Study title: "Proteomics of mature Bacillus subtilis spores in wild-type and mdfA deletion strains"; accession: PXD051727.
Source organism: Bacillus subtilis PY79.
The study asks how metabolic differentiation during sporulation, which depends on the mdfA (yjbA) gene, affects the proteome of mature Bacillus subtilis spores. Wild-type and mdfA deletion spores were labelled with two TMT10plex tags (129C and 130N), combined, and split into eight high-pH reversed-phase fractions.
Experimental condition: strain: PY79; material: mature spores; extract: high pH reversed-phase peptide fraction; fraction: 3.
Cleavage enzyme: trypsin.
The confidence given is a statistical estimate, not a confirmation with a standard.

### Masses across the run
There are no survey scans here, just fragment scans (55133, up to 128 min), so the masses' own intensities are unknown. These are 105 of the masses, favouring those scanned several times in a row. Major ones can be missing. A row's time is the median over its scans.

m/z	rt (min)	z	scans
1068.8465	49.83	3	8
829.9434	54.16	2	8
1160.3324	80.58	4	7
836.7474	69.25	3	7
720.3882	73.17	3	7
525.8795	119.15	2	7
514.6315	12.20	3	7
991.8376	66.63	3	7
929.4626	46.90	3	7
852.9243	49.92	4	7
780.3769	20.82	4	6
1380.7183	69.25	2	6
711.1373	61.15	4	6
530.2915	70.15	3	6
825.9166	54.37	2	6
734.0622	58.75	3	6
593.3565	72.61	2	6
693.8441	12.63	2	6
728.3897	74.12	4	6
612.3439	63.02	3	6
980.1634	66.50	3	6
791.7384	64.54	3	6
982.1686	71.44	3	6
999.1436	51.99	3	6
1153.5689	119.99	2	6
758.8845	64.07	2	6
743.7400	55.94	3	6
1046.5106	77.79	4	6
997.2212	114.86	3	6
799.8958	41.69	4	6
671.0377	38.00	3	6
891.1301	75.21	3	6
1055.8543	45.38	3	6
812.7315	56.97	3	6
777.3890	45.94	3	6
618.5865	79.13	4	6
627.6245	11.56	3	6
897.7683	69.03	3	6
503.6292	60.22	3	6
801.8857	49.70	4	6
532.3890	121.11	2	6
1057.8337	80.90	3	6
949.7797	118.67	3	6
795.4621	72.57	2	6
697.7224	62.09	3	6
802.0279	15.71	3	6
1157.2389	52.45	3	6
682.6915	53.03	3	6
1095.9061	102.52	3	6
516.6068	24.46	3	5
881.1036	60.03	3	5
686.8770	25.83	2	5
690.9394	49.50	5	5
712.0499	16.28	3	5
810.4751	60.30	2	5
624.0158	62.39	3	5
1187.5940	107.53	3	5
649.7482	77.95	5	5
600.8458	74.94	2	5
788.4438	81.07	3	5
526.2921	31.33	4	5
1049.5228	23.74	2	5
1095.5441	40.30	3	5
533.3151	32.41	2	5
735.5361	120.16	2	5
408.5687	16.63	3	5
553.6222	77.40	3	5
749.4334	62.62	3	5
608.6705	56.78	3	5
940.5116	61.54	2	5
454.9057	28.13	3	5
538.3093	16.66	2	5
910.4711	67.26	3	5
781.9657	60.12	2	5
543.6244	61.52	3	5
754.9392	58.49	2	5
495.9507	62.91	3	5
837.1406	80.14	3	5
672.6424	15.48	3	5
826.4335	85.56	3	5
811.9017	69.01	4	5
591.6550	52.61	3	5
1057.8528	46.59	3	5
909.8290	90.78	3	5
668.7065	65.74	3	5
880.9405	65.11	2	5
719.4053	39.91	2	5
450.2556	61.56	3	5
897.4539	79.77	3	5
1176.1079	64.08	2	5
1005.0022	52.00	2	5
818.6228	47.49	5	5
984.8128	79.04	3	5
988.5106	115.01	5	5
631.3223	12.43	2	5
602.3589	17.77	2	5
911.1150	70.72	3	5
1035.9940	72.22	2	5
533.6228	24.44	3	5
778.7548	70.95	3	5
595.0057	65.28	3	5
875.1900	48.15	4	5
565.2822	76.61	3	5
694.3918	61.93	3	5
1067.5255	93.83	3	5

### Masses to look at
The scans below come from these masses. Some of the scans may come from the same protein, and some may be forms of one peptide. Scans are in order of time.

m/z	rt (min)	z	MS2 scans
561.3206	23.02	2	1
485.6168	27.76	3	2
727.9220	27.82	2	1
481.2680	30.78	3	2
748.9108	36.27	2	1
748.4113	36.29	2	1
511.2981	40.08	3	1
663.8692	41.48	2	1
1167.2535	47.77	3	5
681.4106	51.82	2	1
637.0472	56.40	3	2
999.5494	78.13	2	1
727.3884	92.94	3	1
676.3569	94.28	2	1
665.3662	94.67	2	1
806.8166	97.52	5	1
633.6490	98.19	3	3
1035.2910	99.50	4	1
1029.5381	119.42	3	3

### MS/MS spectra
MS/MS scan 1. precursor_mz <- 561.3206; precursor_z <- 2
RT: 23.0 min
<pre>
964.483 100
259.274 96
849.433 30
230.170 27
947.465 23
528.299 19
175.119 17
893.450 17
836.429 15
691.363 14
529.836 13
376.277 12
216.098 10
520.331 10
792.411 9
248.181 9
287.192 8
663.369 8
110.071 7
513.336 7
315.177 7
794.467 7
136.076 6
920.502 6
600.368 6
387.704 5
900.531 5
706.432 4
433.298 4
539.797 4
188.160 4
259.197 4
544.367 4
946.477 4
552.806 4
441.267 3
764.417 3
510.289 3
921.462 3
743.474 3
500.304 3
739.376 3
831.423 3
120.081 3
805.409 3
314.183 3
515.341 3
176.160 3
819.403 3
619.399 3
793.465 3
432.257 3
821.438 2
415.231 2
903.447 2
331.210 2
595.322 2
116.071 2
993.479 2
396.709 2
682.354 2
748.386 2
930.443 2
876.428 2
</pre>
Call: TNISSVSGK[TMT6plex]
Confidence: high
Next best: none close
From: GTP pyrophosphokinase (relA, O54408)
Ions assigned:
376.277 y_1
433.298 y_2
520.331 y_3
619.399 y_4
706.432 y_5
793.465 y_6
216.098 b_2
552.806 precursor-NH3++
230.170 cleaved tag

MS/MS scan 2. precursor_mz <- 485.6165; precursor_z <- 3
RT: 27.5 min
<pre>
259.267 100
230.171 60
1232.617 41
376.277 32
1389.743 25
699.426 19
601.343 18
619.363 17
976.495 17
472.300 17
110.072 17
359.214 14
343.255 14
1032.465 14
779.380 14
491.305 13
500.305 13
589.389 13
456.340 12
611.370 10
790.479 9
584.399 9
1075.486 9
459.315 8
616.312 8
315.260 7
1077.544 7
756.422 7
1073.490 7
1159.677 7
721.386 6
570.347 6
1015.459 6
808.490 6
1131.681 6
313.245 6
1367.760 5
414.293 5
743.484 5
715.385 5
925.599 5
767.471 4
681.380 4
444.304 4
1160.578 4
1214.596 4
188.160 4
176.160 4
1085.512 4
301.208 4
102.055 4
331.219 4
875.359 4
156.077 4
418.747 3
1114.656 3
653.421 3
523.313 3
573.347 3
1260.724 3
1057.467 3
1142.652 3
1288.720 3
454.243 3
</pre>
Call: [TMT6plex]-IIQDHQDK[TMT6plex]
Confidence: very high
Next best: none close
From: Homoserine dehydrogenase (hom, P19582)
Ions assigned:
376.277 y_1
491.305 y_2
619.363 y_3
756.422 y_4
343.255 b_1
456.340 b_2
584.399 b_3
699.426 b_4
418.747 b_5++
315.260 a_1
110.072 immonium H
230.171 cleaved tag
Likely interfering peptide: [TMT6plex]-ELENSK[TMT6plex]EQM[Oxidation]K[TMT6plex] [z=4] - b_2 472.300, y_2 523.313, b_3 601.343, b_4 715.385, b_6 1159.677, b_7 1288.720

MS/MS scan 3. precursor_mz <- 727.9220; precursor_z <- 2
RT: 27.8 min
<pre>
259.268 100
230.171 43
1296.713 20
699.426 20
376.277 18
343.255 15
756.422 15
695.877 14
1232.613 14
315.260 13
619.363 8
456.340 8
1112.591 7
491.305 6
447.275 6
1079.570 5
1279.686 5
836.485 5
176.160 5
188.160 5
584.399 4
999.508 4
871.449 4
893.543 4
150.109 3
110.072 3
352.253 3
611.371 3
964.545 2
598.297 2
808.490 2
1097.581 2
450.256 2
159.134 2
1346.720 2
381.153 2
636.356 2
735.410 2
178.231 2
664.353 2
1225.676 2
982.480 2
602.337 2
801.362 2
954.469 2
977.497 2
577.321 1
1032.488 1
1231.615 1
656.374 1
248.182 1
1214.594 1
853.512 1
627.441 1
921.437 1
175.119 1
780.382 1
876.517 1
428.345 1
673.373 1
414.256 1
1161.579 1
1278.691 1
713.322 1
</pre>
The same neutral mass as scan 2, at another charge and at about the same time. The peaks in common include that scan's b_1, b_2, b_3, b_4, y_1, y_2, y_3 and y_4.
Call: [TMT6plex]-IIQDHQDK[TMT6plex]
Confidence: very high
Next best: none close
From: Homoserine dehydrogenase (hom, P19582)
Ions assigned:
376.277 y_1
491.305 y_2
619.363 y_3
756.422 y_4
871.449 y_5
999.508 y_6
1112.591 y_7
343.255 b_1
456.340 b_2
584.399 b_3
699.426 b_4
836.485 b_5
964.545 b_6
1079.570 b_7
602.337 y_3-NH3
982.480 y_6-NH3
315.260 a_1
428.345 a_2
808.490 a_5
381.153 internal QDH
110.072 immonium H
230.171 cleaved tag

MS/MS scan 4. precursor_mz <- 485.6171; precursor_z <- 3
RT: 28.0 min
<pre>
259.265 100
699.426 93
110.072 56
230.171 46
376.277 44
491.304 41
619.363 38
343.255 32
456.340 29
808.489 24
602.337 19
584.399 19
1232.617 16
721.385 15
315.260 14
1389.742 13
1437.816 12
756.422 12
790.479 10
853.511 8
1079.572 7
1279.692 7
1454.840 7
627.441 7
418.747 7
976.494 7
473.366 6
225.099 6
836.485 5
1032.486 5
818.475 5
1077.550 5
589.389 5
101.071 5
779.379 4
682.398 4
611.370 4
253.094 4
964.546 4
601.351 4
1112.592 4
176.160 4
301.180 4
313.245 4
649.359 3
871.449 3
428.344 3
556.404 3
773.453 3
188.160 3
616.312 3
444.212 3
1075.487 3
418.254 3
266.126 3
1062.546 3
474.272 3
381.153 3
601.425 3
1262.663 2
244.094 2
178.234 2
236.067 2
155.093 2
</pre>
The same neutral mass as scan 3, in a different charge state and at about the same time. Recurring here: that scan's b_6, b_7, y_1, y_2, y_3, y_4, y_5 and y_7.
Call: [TMT6plex]-IIQDHQDK[TMT6plex]
Confidence: very high
Next best: none close
From: Homoserine dehydrogenase (hom, P19582)
Ions assigned:
376.277 y_1
491.304 y_2
619.363 y_3
756.422 y_4
871.449 y_5
1112.592 y_7
343.255 b_1
456.340 b_2
584.399 b_3
699.426 b_4
836.485 b_5
418.747 b_5++
964.546 b_6
1079.572 b_7
601.351 y_3-H2O
602.337 y_3-NH3
301.180 y_3-H2O++
682.398 b_4-NH3
818.475 b_5-H2O
1062.546 b_7-NH3
315.260 a_1
428.344 a_2
556.404 a_3
808.489 a_5
1454.840 precursor
225.099 internal DH-CO
244.094 internal QD
253.094 internal DH
266.126 internal HQ
381.153 internal QDH
101.071 immonium Q
110.072 immonium H
230.171 cleaved tag

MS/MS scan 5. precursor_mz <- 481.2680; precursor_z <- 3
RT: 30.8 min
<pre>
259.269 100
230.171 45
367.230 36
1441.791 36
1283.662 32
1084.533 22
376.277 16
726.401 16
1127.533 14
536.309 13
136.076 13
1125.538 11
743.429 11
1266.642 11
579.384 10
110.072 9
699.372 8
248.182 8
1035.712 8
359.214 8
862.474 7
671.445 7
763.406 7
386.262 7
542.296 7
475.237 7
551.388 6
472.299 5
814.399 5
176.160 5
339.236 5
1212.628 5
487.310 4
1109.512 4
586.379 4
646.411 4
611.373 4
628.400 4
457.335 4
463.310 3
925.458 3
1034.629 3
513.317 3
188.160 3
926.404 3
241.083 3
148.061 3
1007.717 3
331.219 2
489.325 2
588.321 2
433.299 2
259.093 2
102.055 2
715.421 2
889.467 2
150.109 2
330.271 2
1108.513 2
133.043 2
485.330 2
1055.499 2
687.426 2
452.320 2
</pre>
Call: [TMT6plex]-ELRDYC[Carbamidomethyl]K[TMT6plex]
Confidence: very high
Next best: none close
From: Glyoxal reductase (yvgN, O32210)
Ions assigned:
376.277 y_1
536.309 y_2
699.372 y_3
814.399 y_4
542.296 y_6++
359.214 b_1
472.299 b_2
628.400 b_3
743.429 b_4
611.373 b_3-NH3
726.401 b_4-NH3
889.467 b_5-NH3
331.219 a_1
1441.791 precursor
102.055 immonium E
133.043 immonium C(cam)
136.076 immonium Y
230.171 cleaved tag

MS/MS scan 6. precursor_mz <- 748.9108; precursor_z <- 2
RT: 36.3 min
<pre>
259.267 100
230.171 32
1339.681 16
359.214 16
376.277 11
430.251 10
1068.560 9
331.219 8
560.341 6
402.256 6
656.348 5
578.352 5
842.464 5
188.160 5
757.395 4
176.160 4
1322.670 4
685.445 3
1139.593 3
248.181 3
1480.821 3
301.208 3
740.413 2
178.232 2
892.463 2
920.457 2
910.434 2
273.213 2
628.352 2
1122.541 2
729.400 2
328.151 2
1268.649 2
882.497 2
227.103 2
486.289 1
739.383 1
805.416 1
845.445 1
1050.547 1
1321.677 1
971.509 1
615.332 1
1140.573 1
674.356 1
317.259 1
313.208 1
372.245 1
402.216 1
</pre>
Call: [TMT6plex]-AANEGATFEK[TMT6plex] selected as M+1
Confidence: moderate
Next best: none close
From: GTP pyrophosphokinase (relA, O54408), if the peptide is right
Ions assigned:
376.277 y_1
301.208 b_1
372.245 b_2
486.289 b_3
615.332 b_4
273.213 a_1
230.171 cleaved tag

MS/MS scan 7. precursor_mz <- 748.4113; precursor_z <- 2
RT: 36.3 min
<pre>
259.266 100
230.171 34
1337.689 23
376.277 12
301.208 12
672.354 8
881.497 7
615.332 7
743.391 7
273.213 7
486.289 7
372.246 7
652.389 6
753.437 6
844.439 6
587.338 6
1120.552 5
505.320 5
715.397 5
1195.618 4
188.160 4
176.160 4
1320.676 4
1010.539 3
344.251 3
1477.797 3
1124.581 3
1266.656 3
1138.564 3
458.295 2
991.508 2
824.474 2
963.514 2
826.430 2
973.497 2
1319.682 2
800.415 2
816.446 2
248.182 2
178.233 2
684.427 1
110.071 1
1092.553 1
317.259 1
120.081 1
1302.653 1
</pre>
Call: [TMT6plex]-AANEGATFEK[TMT6plex]
Confidence: very high
Next best: none close
From: GTP pyrophosphokinase (relA, O54408)
Ions assigned:
376.277 y_1
505.320 y_2
652.389 y_3
753.437 y_4
824.474 y_5
881.497 y_6
1010.539 y_7
1124.581 y_8
1195.618 y_9
301.208 b_1
372.246 b_2
486.289 b_3
615.332 b_4
672.354 b_5
743.391 b_6
844.439 b_7
991.508 b_8
1120.552 b_9
826.430 b_7-H2O
973.497 b_8-H2O
273.213 a_1
344.251 a_2
458.295 a_3
587.338 a_4
715.397 a_6
816.446 a_7
963.514 a_8
1092.553 a_9
120.081 immonium F
230.171 cleaved tag

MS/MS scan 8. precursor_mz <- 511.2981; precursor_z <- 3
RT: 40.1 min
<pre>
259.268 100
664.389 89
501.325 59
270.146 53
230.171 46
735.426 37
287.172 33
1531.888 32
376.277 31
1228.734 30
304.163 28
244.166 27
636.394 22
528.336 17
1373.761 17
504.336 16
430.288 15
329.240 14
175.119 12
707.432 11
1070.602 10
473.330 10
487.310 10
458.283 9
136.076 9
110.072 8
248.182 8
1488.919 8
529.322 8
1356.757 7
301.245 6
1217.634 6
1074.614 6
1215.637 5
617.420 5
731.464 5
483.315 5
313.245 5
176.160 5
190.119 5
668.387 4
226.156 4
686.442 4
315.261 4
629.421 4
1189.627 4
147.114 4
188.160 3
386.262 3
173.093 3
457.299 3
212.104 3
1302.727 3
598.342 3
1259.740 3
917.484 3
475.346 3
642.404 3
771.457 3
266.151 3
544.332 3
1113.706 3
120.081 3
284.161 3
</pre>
Call: [TMT6plex]-IDALNK[TMT6plex]DER
Confidence: very high
Next best: none close
From: Glyoxal reductase (yvgN, O32210)
Ions assigned:
175.119 y_1
304.163 y_2
1074.614 y_7
458.283 b_2
529.322 b_3
642.404 b_4
1113.706 b_6
1228.734 b_7
315.261 a_1
430.288 a_2
501.325 a_3
1531.888 precursor
230.171 cleaved tag

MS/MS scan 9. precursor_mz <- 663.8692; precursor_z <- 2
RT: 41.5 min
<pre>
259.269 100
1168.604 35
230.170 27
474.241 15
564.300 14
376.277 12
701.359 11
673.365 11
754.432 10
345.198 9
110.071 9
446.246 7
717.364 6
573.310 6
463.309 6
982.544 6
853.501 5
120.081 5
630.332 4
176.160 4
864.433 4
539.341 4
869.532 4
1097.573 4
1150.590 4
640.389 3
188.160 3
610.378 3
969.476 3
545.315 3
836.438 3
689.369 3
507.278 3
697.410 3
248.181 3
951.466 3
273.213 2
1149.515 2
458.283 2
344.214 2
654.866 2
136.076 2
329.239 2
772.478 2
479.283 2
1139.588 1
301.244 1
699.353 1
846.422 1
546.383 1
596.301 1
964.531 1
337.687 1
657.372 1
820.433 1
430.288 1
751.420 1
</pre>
Call: [TMT6plex]-DEVGSFSK[TMT6plex]
Confidence: very high
Next best: none close
From: Homoserine dehydrogenase (hom, P19582)
Ions assigned:
376.277 y_1
463.309 y_2
610.378 y_3
697.410 y_4
754.432 y_5
853.501 y_6
982.544 y_7
345.198 b_1
474.241 b_2
573.310 b_3
630.332 b_4
717.364 b_5
864.433 b_6
951.466 b_7
964.531 y_7-H2O
699.353 b_5-H2O
846.422 b_6-H2O
446.246 a_2
545.315 a_3
689.369 a_5
836.438 a_6
654.866 precursor-H2O++
120.081 immonium F
230.170 cleaved tag
Likely interfering peptide: [TMT6plex]-NYGHFEGDAQTYK[TMT6plex] [z=3] - b_2 507.278, y_2 539.341, b_3 564.300, y_3 640.389, b_4 701.359, b_8 1149.515

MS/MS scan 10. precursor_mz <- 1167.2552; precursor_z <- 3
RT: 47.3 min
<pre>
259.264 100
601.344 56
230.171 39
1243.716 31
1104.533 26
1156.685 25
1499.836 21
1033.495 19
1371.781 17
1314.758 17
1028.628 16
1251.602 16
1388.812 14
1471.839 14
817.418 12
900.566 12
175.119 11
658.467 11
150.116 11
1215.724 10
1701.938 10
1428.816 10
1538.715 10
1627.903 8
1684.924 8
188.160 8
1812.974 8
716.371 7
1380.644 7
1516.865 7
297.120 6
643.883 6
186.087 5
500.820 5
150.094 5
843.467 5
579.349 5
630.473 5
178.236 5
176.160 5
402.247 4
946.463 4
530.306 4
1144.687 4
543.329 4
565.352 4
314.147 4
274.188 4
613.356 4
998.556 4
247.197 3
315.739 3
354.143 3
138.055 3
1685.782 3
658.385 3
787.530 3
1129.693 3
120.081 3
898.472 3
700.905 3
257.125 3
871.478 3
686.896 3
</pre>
Call: none found

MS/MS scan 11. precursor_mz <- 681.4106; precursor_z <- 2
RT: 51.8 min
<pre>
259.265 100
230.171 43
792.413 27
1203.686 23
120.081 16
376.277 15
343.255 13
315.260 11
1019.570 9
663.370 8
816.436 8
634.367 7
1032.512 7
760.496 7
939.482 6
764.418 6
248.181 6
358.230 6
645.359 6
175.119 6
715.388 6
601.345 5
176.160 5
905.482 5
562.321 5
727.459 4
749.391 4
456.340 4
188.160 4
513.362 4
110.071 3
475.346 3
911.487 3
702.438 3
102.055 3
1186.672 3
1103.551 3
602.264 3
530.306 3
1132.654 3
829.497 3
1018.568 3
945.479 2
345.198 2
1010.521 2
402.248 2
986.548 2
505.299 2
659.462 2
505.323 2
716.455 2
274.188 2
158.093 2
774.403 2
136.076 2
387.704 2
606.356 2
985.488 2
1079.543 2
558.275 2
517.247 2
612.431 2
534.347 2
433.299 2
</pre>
Call: [TMT6plex]-IIGVDEEK[TMT6plex] selected as M+1
Confidence: very high
Next best: none close
From: HTH-type transcriptional regulator MntR (mntR, P54512)
Ions assigned:
376.277 y_1
505.323 y_2
634.367 y_3
749.391 y_4
905.482 y_6
1018.568 y_7
343.255 b_1
456.340 b_2
513.362 b_3
612.431 b_4
727.459 b_5
315.260 a_1
102.055 immonium E
230.171 cleaved tag
1019.570 y_7 isotope

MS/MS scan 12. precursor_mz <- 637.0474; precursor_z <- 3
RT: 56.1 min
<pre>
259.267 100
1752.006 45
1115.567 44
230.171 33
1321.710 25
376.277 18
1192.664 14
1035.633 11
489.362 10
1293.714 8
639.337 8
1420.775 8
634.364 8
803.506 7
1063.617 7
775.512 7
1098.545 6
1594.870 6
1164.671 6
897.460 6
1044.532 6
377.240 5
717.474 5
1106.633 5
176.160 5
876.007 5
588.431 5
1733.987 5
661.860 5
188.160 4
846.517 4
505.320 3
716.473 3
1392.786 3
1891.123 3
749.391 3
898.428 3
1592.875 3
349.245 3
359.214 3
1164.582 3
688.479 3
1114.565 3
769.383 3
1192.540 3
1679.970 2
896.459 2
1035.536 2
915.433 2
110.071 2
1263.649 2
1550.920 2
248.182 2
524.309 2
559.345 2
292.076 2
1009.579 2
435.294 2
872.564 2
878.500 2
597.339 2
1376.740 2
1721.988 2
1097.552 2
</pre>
Call: [TMT6plex]-EK[TMT6plex]SPYEEVLK[TMT6plex]
Confidence: very high
Next best: none close
From: Homoserine dehydrogenase (hom, P19582)
Ions assigned:
376.277 y_1
489.362 y_2
588.431 y_3
717.474 y_4
846.517 y_5
1009.579 y_6
1106.633 y_7
597.339 y_8++
1550.920 y_9
359.214 b_1
716.473 b_2
803.506 b_3
1063.617 b_5
1192.664 b_6
1321.710 b_7
1420.775 b_8
688.479 a_2
775.512 a_3
1035.633 a_5
1164.671 a_6
1293.714 a_7
1392.786 a_8
230.171 cleaved tag

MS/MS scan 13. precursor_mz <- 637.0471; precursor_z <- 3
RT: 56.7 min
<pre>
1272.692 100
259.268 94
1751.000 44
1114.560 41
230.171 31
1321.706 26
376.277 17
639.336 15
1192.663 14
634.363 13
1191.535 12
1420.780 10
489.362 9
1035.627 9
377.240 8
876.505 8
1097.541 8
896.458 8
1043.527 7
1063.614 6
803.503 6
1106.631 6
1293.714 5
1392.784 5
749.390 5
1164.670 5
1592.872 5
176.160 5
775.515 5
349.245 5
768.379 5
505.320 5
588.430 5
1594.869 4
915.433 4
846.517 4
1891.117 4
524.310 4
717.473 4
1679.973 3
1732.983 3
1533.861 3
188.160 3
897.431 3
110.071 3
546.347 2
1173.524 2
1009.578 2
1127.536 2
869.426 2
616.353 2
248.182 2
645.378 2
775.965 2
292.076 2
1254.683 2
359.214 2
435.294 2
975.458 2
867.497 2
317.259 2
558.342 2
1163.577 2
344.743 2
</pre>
The same precursor as scan 12. Recurring here: scan 12's b_8, y_1, y_2, y_3, y_4, y_5, y_6 and y_7.
Call: [TMT6plex]-EK[TMT6plex]SPYEEVLK[TMT6plex]
Confidence: very high
Next best: none close
From: Homoserine dehydrogenase (hom, P19582)
Ions assigned:
376.277 y_1
489.362 y_2
588.430 y_3
717.473 y_4
846.517 y_5
1009.578 y_6
1106.631 y_7
775.965 y_9++
359.214 b_1
803.503 b_3
1063.614 b_5
1192.663 b_6
1321.706 b_7
1420.780 b_8
1533.861 b_9
775.515 a_3
1035.627 a_5
1164.670 a_6
1293.714 a_7
1392.784 a_8
230.171 cleaved tag

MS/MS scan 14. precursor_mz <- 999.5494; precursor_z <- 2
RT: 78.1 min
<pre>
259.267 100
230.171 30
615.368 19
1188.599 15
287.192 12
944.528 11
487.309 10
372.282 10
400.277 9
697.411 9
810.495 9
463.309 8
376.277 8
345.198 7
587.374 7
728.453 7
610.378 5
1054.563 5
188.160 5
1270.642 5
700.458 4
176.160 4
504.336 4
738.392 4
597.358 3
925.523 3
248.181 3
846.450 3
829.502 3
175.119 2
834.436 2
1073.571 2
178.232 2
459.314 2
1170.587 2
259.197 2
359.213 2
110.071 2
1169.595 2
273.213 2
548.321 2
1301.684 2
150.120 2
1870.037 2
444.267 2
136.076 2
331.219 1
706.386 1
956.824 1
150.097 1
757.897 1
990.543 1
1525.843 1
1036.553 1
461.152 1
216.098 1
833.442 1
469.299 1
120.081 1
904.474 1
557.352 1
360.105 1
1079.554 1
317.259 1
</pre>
Call: [TMT6plex]-GISQITDEDISFSK[TMT6plex]
Confidence: high
Next best: none close
From: Homoserine dehydrogenase (hom, P19582)
Ions assigned:
376.277 y_1
463.309 y_2
610.378 y_3
697.411 y_4
810.495 y_5
925.523 y_6
1054.563 y_7
1169.595 y_8
1270.642 y_9
287.192 b_1
400.277 b_2
487.309 b_3
615.368 b_4
728.453 b_5
829.502 b_6
944.528 b_7
1073.571 b_8
1188.599 b_9
1301.684 b_10
1036.553 y_7-H2O
469.299 b_3-H2O
597.358 b_4-H2O
1170.587 b_9-H2O
259.197 a_1
372.282 a_2
459.314 a_3
587.374 a_4
700.458 a_5
990.543 precursor-H2O++
216.098 internal SQ
360.105 internal DED
461.152 internal TDED
120.081 immonium F
230.171 cleaved tag

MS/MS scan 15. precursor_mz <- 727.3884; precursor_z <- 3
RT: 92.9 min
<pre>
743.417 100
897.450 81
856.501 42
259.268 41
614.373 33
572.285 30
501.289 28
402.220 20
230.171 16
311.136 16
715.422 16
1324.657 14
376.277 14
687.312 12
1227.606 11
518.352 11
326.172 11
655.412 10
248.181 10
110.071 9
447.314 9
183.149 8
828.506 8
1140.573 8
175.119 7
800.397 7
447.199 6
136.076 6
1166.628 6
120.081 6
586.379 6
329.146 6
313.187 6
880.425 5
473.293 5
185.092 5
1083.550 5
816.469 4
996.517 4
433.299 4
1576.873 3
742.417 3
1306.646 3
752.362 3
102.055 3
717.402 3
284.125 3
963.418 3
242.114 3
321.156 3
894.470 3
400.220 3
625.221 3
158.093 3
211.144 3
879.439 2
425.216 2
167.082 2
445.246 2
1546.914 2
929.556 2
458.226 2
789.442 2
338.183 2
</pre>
Call: [TMT6plex]-GDVIELPSGSVPIDFSYR
Confidence: very high
Next best: none close
From: GTP pyrophosphokinase (relA, O54408)
Ions assigned:
175.119 y_1
338.183 y_2
425.216 y_3
572.285 y_4
687.312 y_5
800.397 y_6
897.450 y_7
996.517 y_8
1083.550 y_9
1140.573 y_10
1227.606 y_11
1324.657 y_12
402.220 b_2
501.289 b_3
614.373 b_4
743.417 b_5
856.501 b_6
158.093 y_1-NH3
321.156 y_2-NH3
879.439 y_7-H2O
880.425 y_7-NH3
1306.646 y_12-H2O
1166.628 b_10-H2O
473.293 a_3
586.379 a_4
715.422 a_5
828.506 a_6
167.082 internal PS-H2O
183.149 internal LP-CO
185.092 internal PS
211.144 internal LP
242.114 internal PSG
326.172 internal PID
329.146 internal PSGS
102.055 immonium E
120.081 immonium F
136.076 immonium Y
230.171 cleaved tag

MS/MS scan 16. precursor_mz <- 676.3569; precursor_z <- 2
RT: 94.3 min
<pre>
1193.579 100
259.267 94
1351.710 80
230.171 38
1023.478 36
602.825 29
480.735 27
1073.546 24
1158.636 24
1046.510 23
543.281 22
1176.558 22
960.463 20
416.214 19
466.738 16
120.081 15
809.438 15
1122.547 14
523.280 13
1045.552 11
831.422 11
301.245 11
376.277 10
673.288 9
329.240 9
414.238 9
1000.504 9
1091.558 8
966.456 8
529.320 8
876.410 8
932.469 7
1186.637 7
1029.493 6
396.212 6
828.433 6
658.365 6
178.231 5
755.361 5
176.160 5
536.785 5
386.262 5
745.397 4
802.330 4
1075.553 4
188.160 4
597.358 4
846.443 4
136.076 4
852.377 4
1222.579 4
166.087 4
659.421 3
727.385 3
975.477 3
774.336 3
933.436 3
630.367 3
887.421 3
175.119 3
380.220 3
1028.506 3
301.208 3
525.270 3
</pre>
Call: [TMT6plex]-VGPNPDELLF + a sodium ion in place of a proton (+21.982 Da) (site open)
Confidence: high
Next best: none close
From: Glyoxal reductase (yvgN, O32210)
Ions assigned:
166.087 y_1
543.281 y_4
755.361 y_6
966.456 y_8
1023.478 y_9
329.240 b_1
386.262 b_2
597.358 b_4
809.438 b_6
960.463 b_7
1073.546 b_8
1186.637 b_9
525.270 y_4-H2O
852.377 y_7-NH3
301.245 a_1
932.469 a_7
1045.552 a_8
1158.636 a_9
1351.710 precursor
120.081 immonium F
230.171 cleaved tag

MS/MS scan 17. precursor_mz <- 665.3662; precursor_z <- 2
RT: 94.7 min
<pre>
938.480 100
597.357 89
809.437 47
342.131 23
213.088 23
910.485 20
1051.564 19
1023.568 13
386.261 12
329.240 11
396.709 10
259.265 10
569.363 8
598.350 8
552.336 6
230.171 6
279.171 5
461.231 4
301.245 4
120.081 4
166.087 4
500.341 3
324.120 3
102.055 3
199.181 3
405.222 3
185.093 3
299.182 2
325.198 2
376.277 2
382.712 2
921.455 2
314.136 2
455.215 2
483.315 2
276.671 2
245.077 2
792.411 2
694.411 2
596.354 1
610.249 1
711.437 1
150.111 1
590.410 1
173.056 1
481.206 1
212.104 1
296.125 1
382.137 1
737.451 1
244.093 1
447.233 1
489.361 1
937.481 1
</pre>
Against scan 16, this peptide measures about 21.98 Da lighter. Recurring here: that scan's b_1, b_2, b_4, b_6 and y_1. Moved by the same mass: that scan's b_7 to 938.480, b_8 to 1051.564.
Call: [TMT6plex]-VGPNPDELLF
Confidence: very high
Next best: none close
From: Glyoxal reductase (yvgN, O32210)
Ions assigned:
166.087 y_1
279.171 y_2
329.240 b_1
386.261 b_2
483.315 b_3
597.357 b_4
694.411 b_5
809.437 b_6
938.480 b_7
1051.564 b_8
792.411 b_6-NH3
921.455 b_7-NH3
301.245 a_1
569.363 a_4
910.485 a_7
1023.568 a_8
185.093 internal PD-CO
212.104 internal PN
213.088 internal PD
245.077 internal DE
324.120 internal PDE-H2O
342.131 internal PDE
455.215 internal PDEL
102.055 immonium E
120.081 immonium F
230.171 cleaved tag

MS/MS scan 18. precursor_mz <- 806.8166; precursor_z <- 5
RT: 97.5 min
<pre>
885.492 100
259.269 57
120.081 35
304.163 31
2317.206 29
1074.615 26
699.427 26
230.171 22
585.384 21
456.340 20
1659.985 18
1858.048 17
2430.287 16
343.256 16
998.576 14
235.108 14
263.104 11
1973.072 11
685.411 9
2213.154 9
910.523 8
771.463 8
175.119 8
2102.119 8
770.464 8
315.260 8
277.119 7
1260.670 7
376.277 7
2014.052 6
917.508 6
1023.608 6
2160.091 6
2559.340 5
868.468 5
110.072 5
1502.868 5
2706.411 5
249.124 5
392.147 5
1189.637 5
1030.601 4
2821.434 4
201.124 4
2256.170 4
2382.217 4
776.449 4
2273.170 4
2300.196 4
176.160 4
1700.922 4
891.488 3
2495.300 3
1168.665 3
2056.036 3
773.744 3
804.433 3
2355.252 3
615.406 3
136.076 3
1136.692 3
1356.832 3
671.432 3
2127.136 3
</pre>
Compared with scan 8, this peptide measures about 2498.17 Da heavier. The peaks in common include scan 8's y_1, y_2 and y_7.
Call: [TMT6plex]-IIENADIFDFELSQEDM[Oxidation]DK[TMT6plex]IDALNK[TMT6plex]DER
Confidence: very high
Next best: none close
From: Glyoxal reductase (yvgN, O32210)
Ions assigned:
175.119 y_1
304.163 y_2
776.449 y_4
1074.615 y_7
1189.637 y_8
1659.985 y_10
343.256 b_1
456.340 b_2
585.384 b_3
699.427 b_4
770.464 b_5
885.492 b_6
998.576 b_7
1260.670 b_9
1858.048 y_12-CH4SO
1973.072 y_13-CH4SO
2102.119 y_14-CH4SO
2317.206 y_16-CH4SO
2430.287 y_17-CH4SO
2559.340 y_18-CH4SO
2706.411 y_19-CH4SO
2821.434 y_20-CH4SO
868.468 b_6-NH3
315.260 a_1
671.432 a_4
201.124 internal LS
235.108 internal FD-CO
249.124 internal FE-CO
263.104 internal FD
277.119 internal FE
392.147 internal DFE
120.081 immonium F
230.171 cleaved tag

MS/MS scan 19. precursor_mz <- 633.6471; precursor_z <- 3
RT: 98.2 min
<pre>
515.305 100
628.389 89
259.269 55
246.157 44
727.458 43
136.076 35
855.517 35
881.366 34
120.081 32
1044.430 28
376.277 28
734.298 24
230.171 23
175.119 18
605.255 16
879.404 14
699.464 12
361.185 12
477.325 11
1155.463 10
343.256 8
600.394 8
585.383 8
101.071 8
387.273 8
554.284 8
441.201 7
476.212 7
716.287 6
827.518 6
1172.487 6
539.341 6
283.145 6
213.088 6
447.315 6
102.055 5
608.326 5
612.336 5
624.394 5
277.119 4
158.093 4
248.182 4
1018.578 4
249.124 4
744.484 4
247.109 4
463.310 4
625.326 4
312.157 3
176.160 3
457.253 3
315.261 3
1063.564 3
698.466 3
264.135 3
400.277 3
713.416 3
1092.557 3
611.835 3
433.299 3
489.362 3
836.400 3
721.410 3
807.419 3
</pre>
Call: [TMT6plex]-IGDLVQYFEEDDAR
Confidence: very high
Next best: none close
From: HTH-type transcriptional regulator MntR (mntR, P54512)
Ions assigned:
175.119 y_1
246.157 y_2
361.185 y_3
476.212 y_4
605.255 y_5
734.298 y_6
881.366 y_7
1044.430 y_8
1172.487 y_9
343.256 b_1
400.277 b_2
515.305 b_3
628.389 b_4
727.458 b_5
855.517 b_6
1018.578 b_7
158.093 y_1-NH3
716.287 y_6-H2O
1155.463 y_9-NH3
315.261 a_1
600.394 a_4
699.464 a_5
827.518 a_6
249.124 internal FE-CO
277.119 internal FE
101.071 immonium Q
102.055 immonium E
120.081 immonium F
136.076 immonium Y
230.171 cleaved tag

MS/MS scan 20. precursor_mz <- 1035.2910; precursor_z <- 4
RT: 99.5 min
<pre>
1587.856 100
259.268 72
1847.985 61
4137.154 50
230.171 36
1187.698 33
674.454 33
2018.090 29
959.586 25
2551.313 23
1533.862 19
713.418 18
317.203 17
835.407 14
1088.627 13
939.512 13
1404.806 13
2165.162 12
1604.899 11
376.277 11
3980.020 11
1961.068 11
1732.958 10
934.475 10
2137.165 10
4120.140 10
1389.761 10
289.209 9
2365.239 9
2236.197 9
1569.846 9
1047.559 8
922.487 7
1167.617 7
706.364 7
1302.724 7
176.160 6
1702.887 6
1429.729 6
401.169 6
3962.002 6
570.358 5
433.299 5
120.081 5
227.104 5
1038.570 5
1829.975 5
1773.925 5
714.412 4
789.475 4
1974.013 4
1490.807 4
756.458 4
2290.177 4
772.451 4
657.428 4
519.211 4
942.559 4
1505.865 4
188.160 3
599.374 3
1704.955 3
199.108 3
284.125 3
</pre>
Call: [TMT6plex]-SPYEEVLK[TMT6plex]EAQDLGFAEADPTSDVEGLDAARK[TMT6plex]
Confidence: very high
Next best: none close
From: Homoserine dehydrogenase (hom, P19582)
Ions assigned:
376.277 y_1
674.454 y_4
789.475 y_5
959.586 y_7
1088.627 y_8
1187.698 y_9
1302.724 y_10
1389.761 y_11
1490.807 y_12
1587.856 y_13
1702.887 y_14
1773.925 y_15
1974.013 y_17
317.203 b_1
706.364 b_4
835.407 b_5
934.475 b_6
1047.559 b_7
1533.862 b_9
1604.899 b_10
1732.958 b_11
1847.985 b_12
1961.068 b_13
2018.090 b_14
2165.162 b_15
2236.197 b_16
2365.239 b_17
2551.313 b_19
657.428 y_4-NH3
772.451 y_5-NH3
942.559 y_7-NH3
1569.846 y_13-H2O
1829.975 b_12-H2O
289.209 a_1
1505.865 a_9
1704.955 a_11
2137.165 a_15
199.108 internal PT
284.125 internal ADP
401.169 internal DPTS
519.211 internal PYEE
120.081 immonium F
230.171 cleaved tag

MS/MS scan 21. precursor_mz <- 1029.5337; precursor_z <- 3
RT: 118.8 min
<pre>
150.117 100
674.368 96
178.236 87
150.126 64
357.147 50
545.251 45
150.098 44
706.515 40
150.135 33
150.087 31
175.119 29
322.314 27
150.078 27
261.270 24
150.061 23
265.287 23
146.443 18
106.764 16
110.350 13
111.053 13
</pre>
Call: unassigned

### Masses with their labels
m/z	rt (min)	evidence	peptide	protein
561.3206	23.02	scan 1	TNISSVSGK[TMT6plex]	relA
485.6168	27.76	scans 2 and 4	[TMT6plex]-IIQDHQDK[TMT6plex]	hom
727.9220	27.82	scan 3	[TMT6plex]-IIQDHQDK[TMT6plex]	hom
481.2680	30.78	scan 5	[TMT6plex]-ELRDYC[Carbamidomethyl]K[TMT6plex]	yvgN
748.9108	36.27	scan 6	[TMT6plex]-AANEGATFEK[TMT6plex] selected as M+1 (uncertain)	relA, if the peptide is right
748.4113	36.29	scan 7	[TMT6plex]-AANEGATFEK[TMT6plex]	relA
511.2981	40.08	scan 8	[TMT6plex]-IDALNK[TMT6plex]DER	yvgN
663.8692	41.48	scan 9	[TMT6plex]-DEVGSFSK[TMT6plex]	hom
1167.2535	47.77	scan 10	unknown	-
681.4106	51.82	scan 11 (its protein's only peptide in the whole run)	[TMT6plex]-IIGVDEEK[TMT6plex] selected as M+1	mntR (rests on one peptide)
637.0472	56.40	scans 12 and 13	[TMT6plex]-EK[TMT6plex]SPYEEVLK[TMT6plex]	hom
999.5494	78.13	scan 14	[TMT6plex]-GISQITDEDISFSK[TMT6plex]	hom
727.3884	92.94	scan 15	[TMT6plex]-GDVIELPSGSVPIDFSYR	relA
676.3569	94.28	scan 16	[TMT6plex]-VGPNPDELLF and a sodium ion in place of a proton (+21.982 Da), position not fixed by the fragments	yvgN
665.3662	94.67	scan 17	[TMT6plex]-VGPNPDELLF	yvgN
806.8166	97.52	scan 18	[TMT6plex]-IIENADIFDFELSQEDM[Oxidation]DK[TMT6plex]IDALNK[TMT6plex]DER	yvgN
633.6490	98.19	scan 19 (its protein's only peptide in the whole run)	[TMT6plex]-IGDLVQYFEEDDAR	mntR (rests on one peptide)
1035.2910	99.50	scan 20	[TMT6plex]-SPYEEVLK[TMT6plex]EAQDLGFAEADPTSDVEGLDAARK[TMT6plex]	hom
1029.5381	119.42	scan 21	unknown	-

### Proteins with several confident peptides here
- Scans 1, 7 and 15: 3 peptides of GTP pyrophosphokinase (relA, O54408). These scans cover residues 351-360, 401-418 and 684-692 of its 734 residues. Scan 6 may belong here too.
- Scans 2, 3, 4, 9, 12, 13, 14 and 20: 5 peptides of Homoserine dehydrogenase (hom, P19582). These scans cover residues 21-28, 172-205, 227-240 and 357-364 of its 433 residues.
- Scans 5, 8, 16, 17 and 18: 4 peptides of Glyoxal reductase (yvgN, O32210). These scans cover residues 174-180 and 239-276 of its 276 residues.
- Scans 11 and 19: 2 peptides of HTH-type transcriptional regulator MntR (mntR, P54512). These scans cover residues 86-93 and 113-126 of its 142 residues.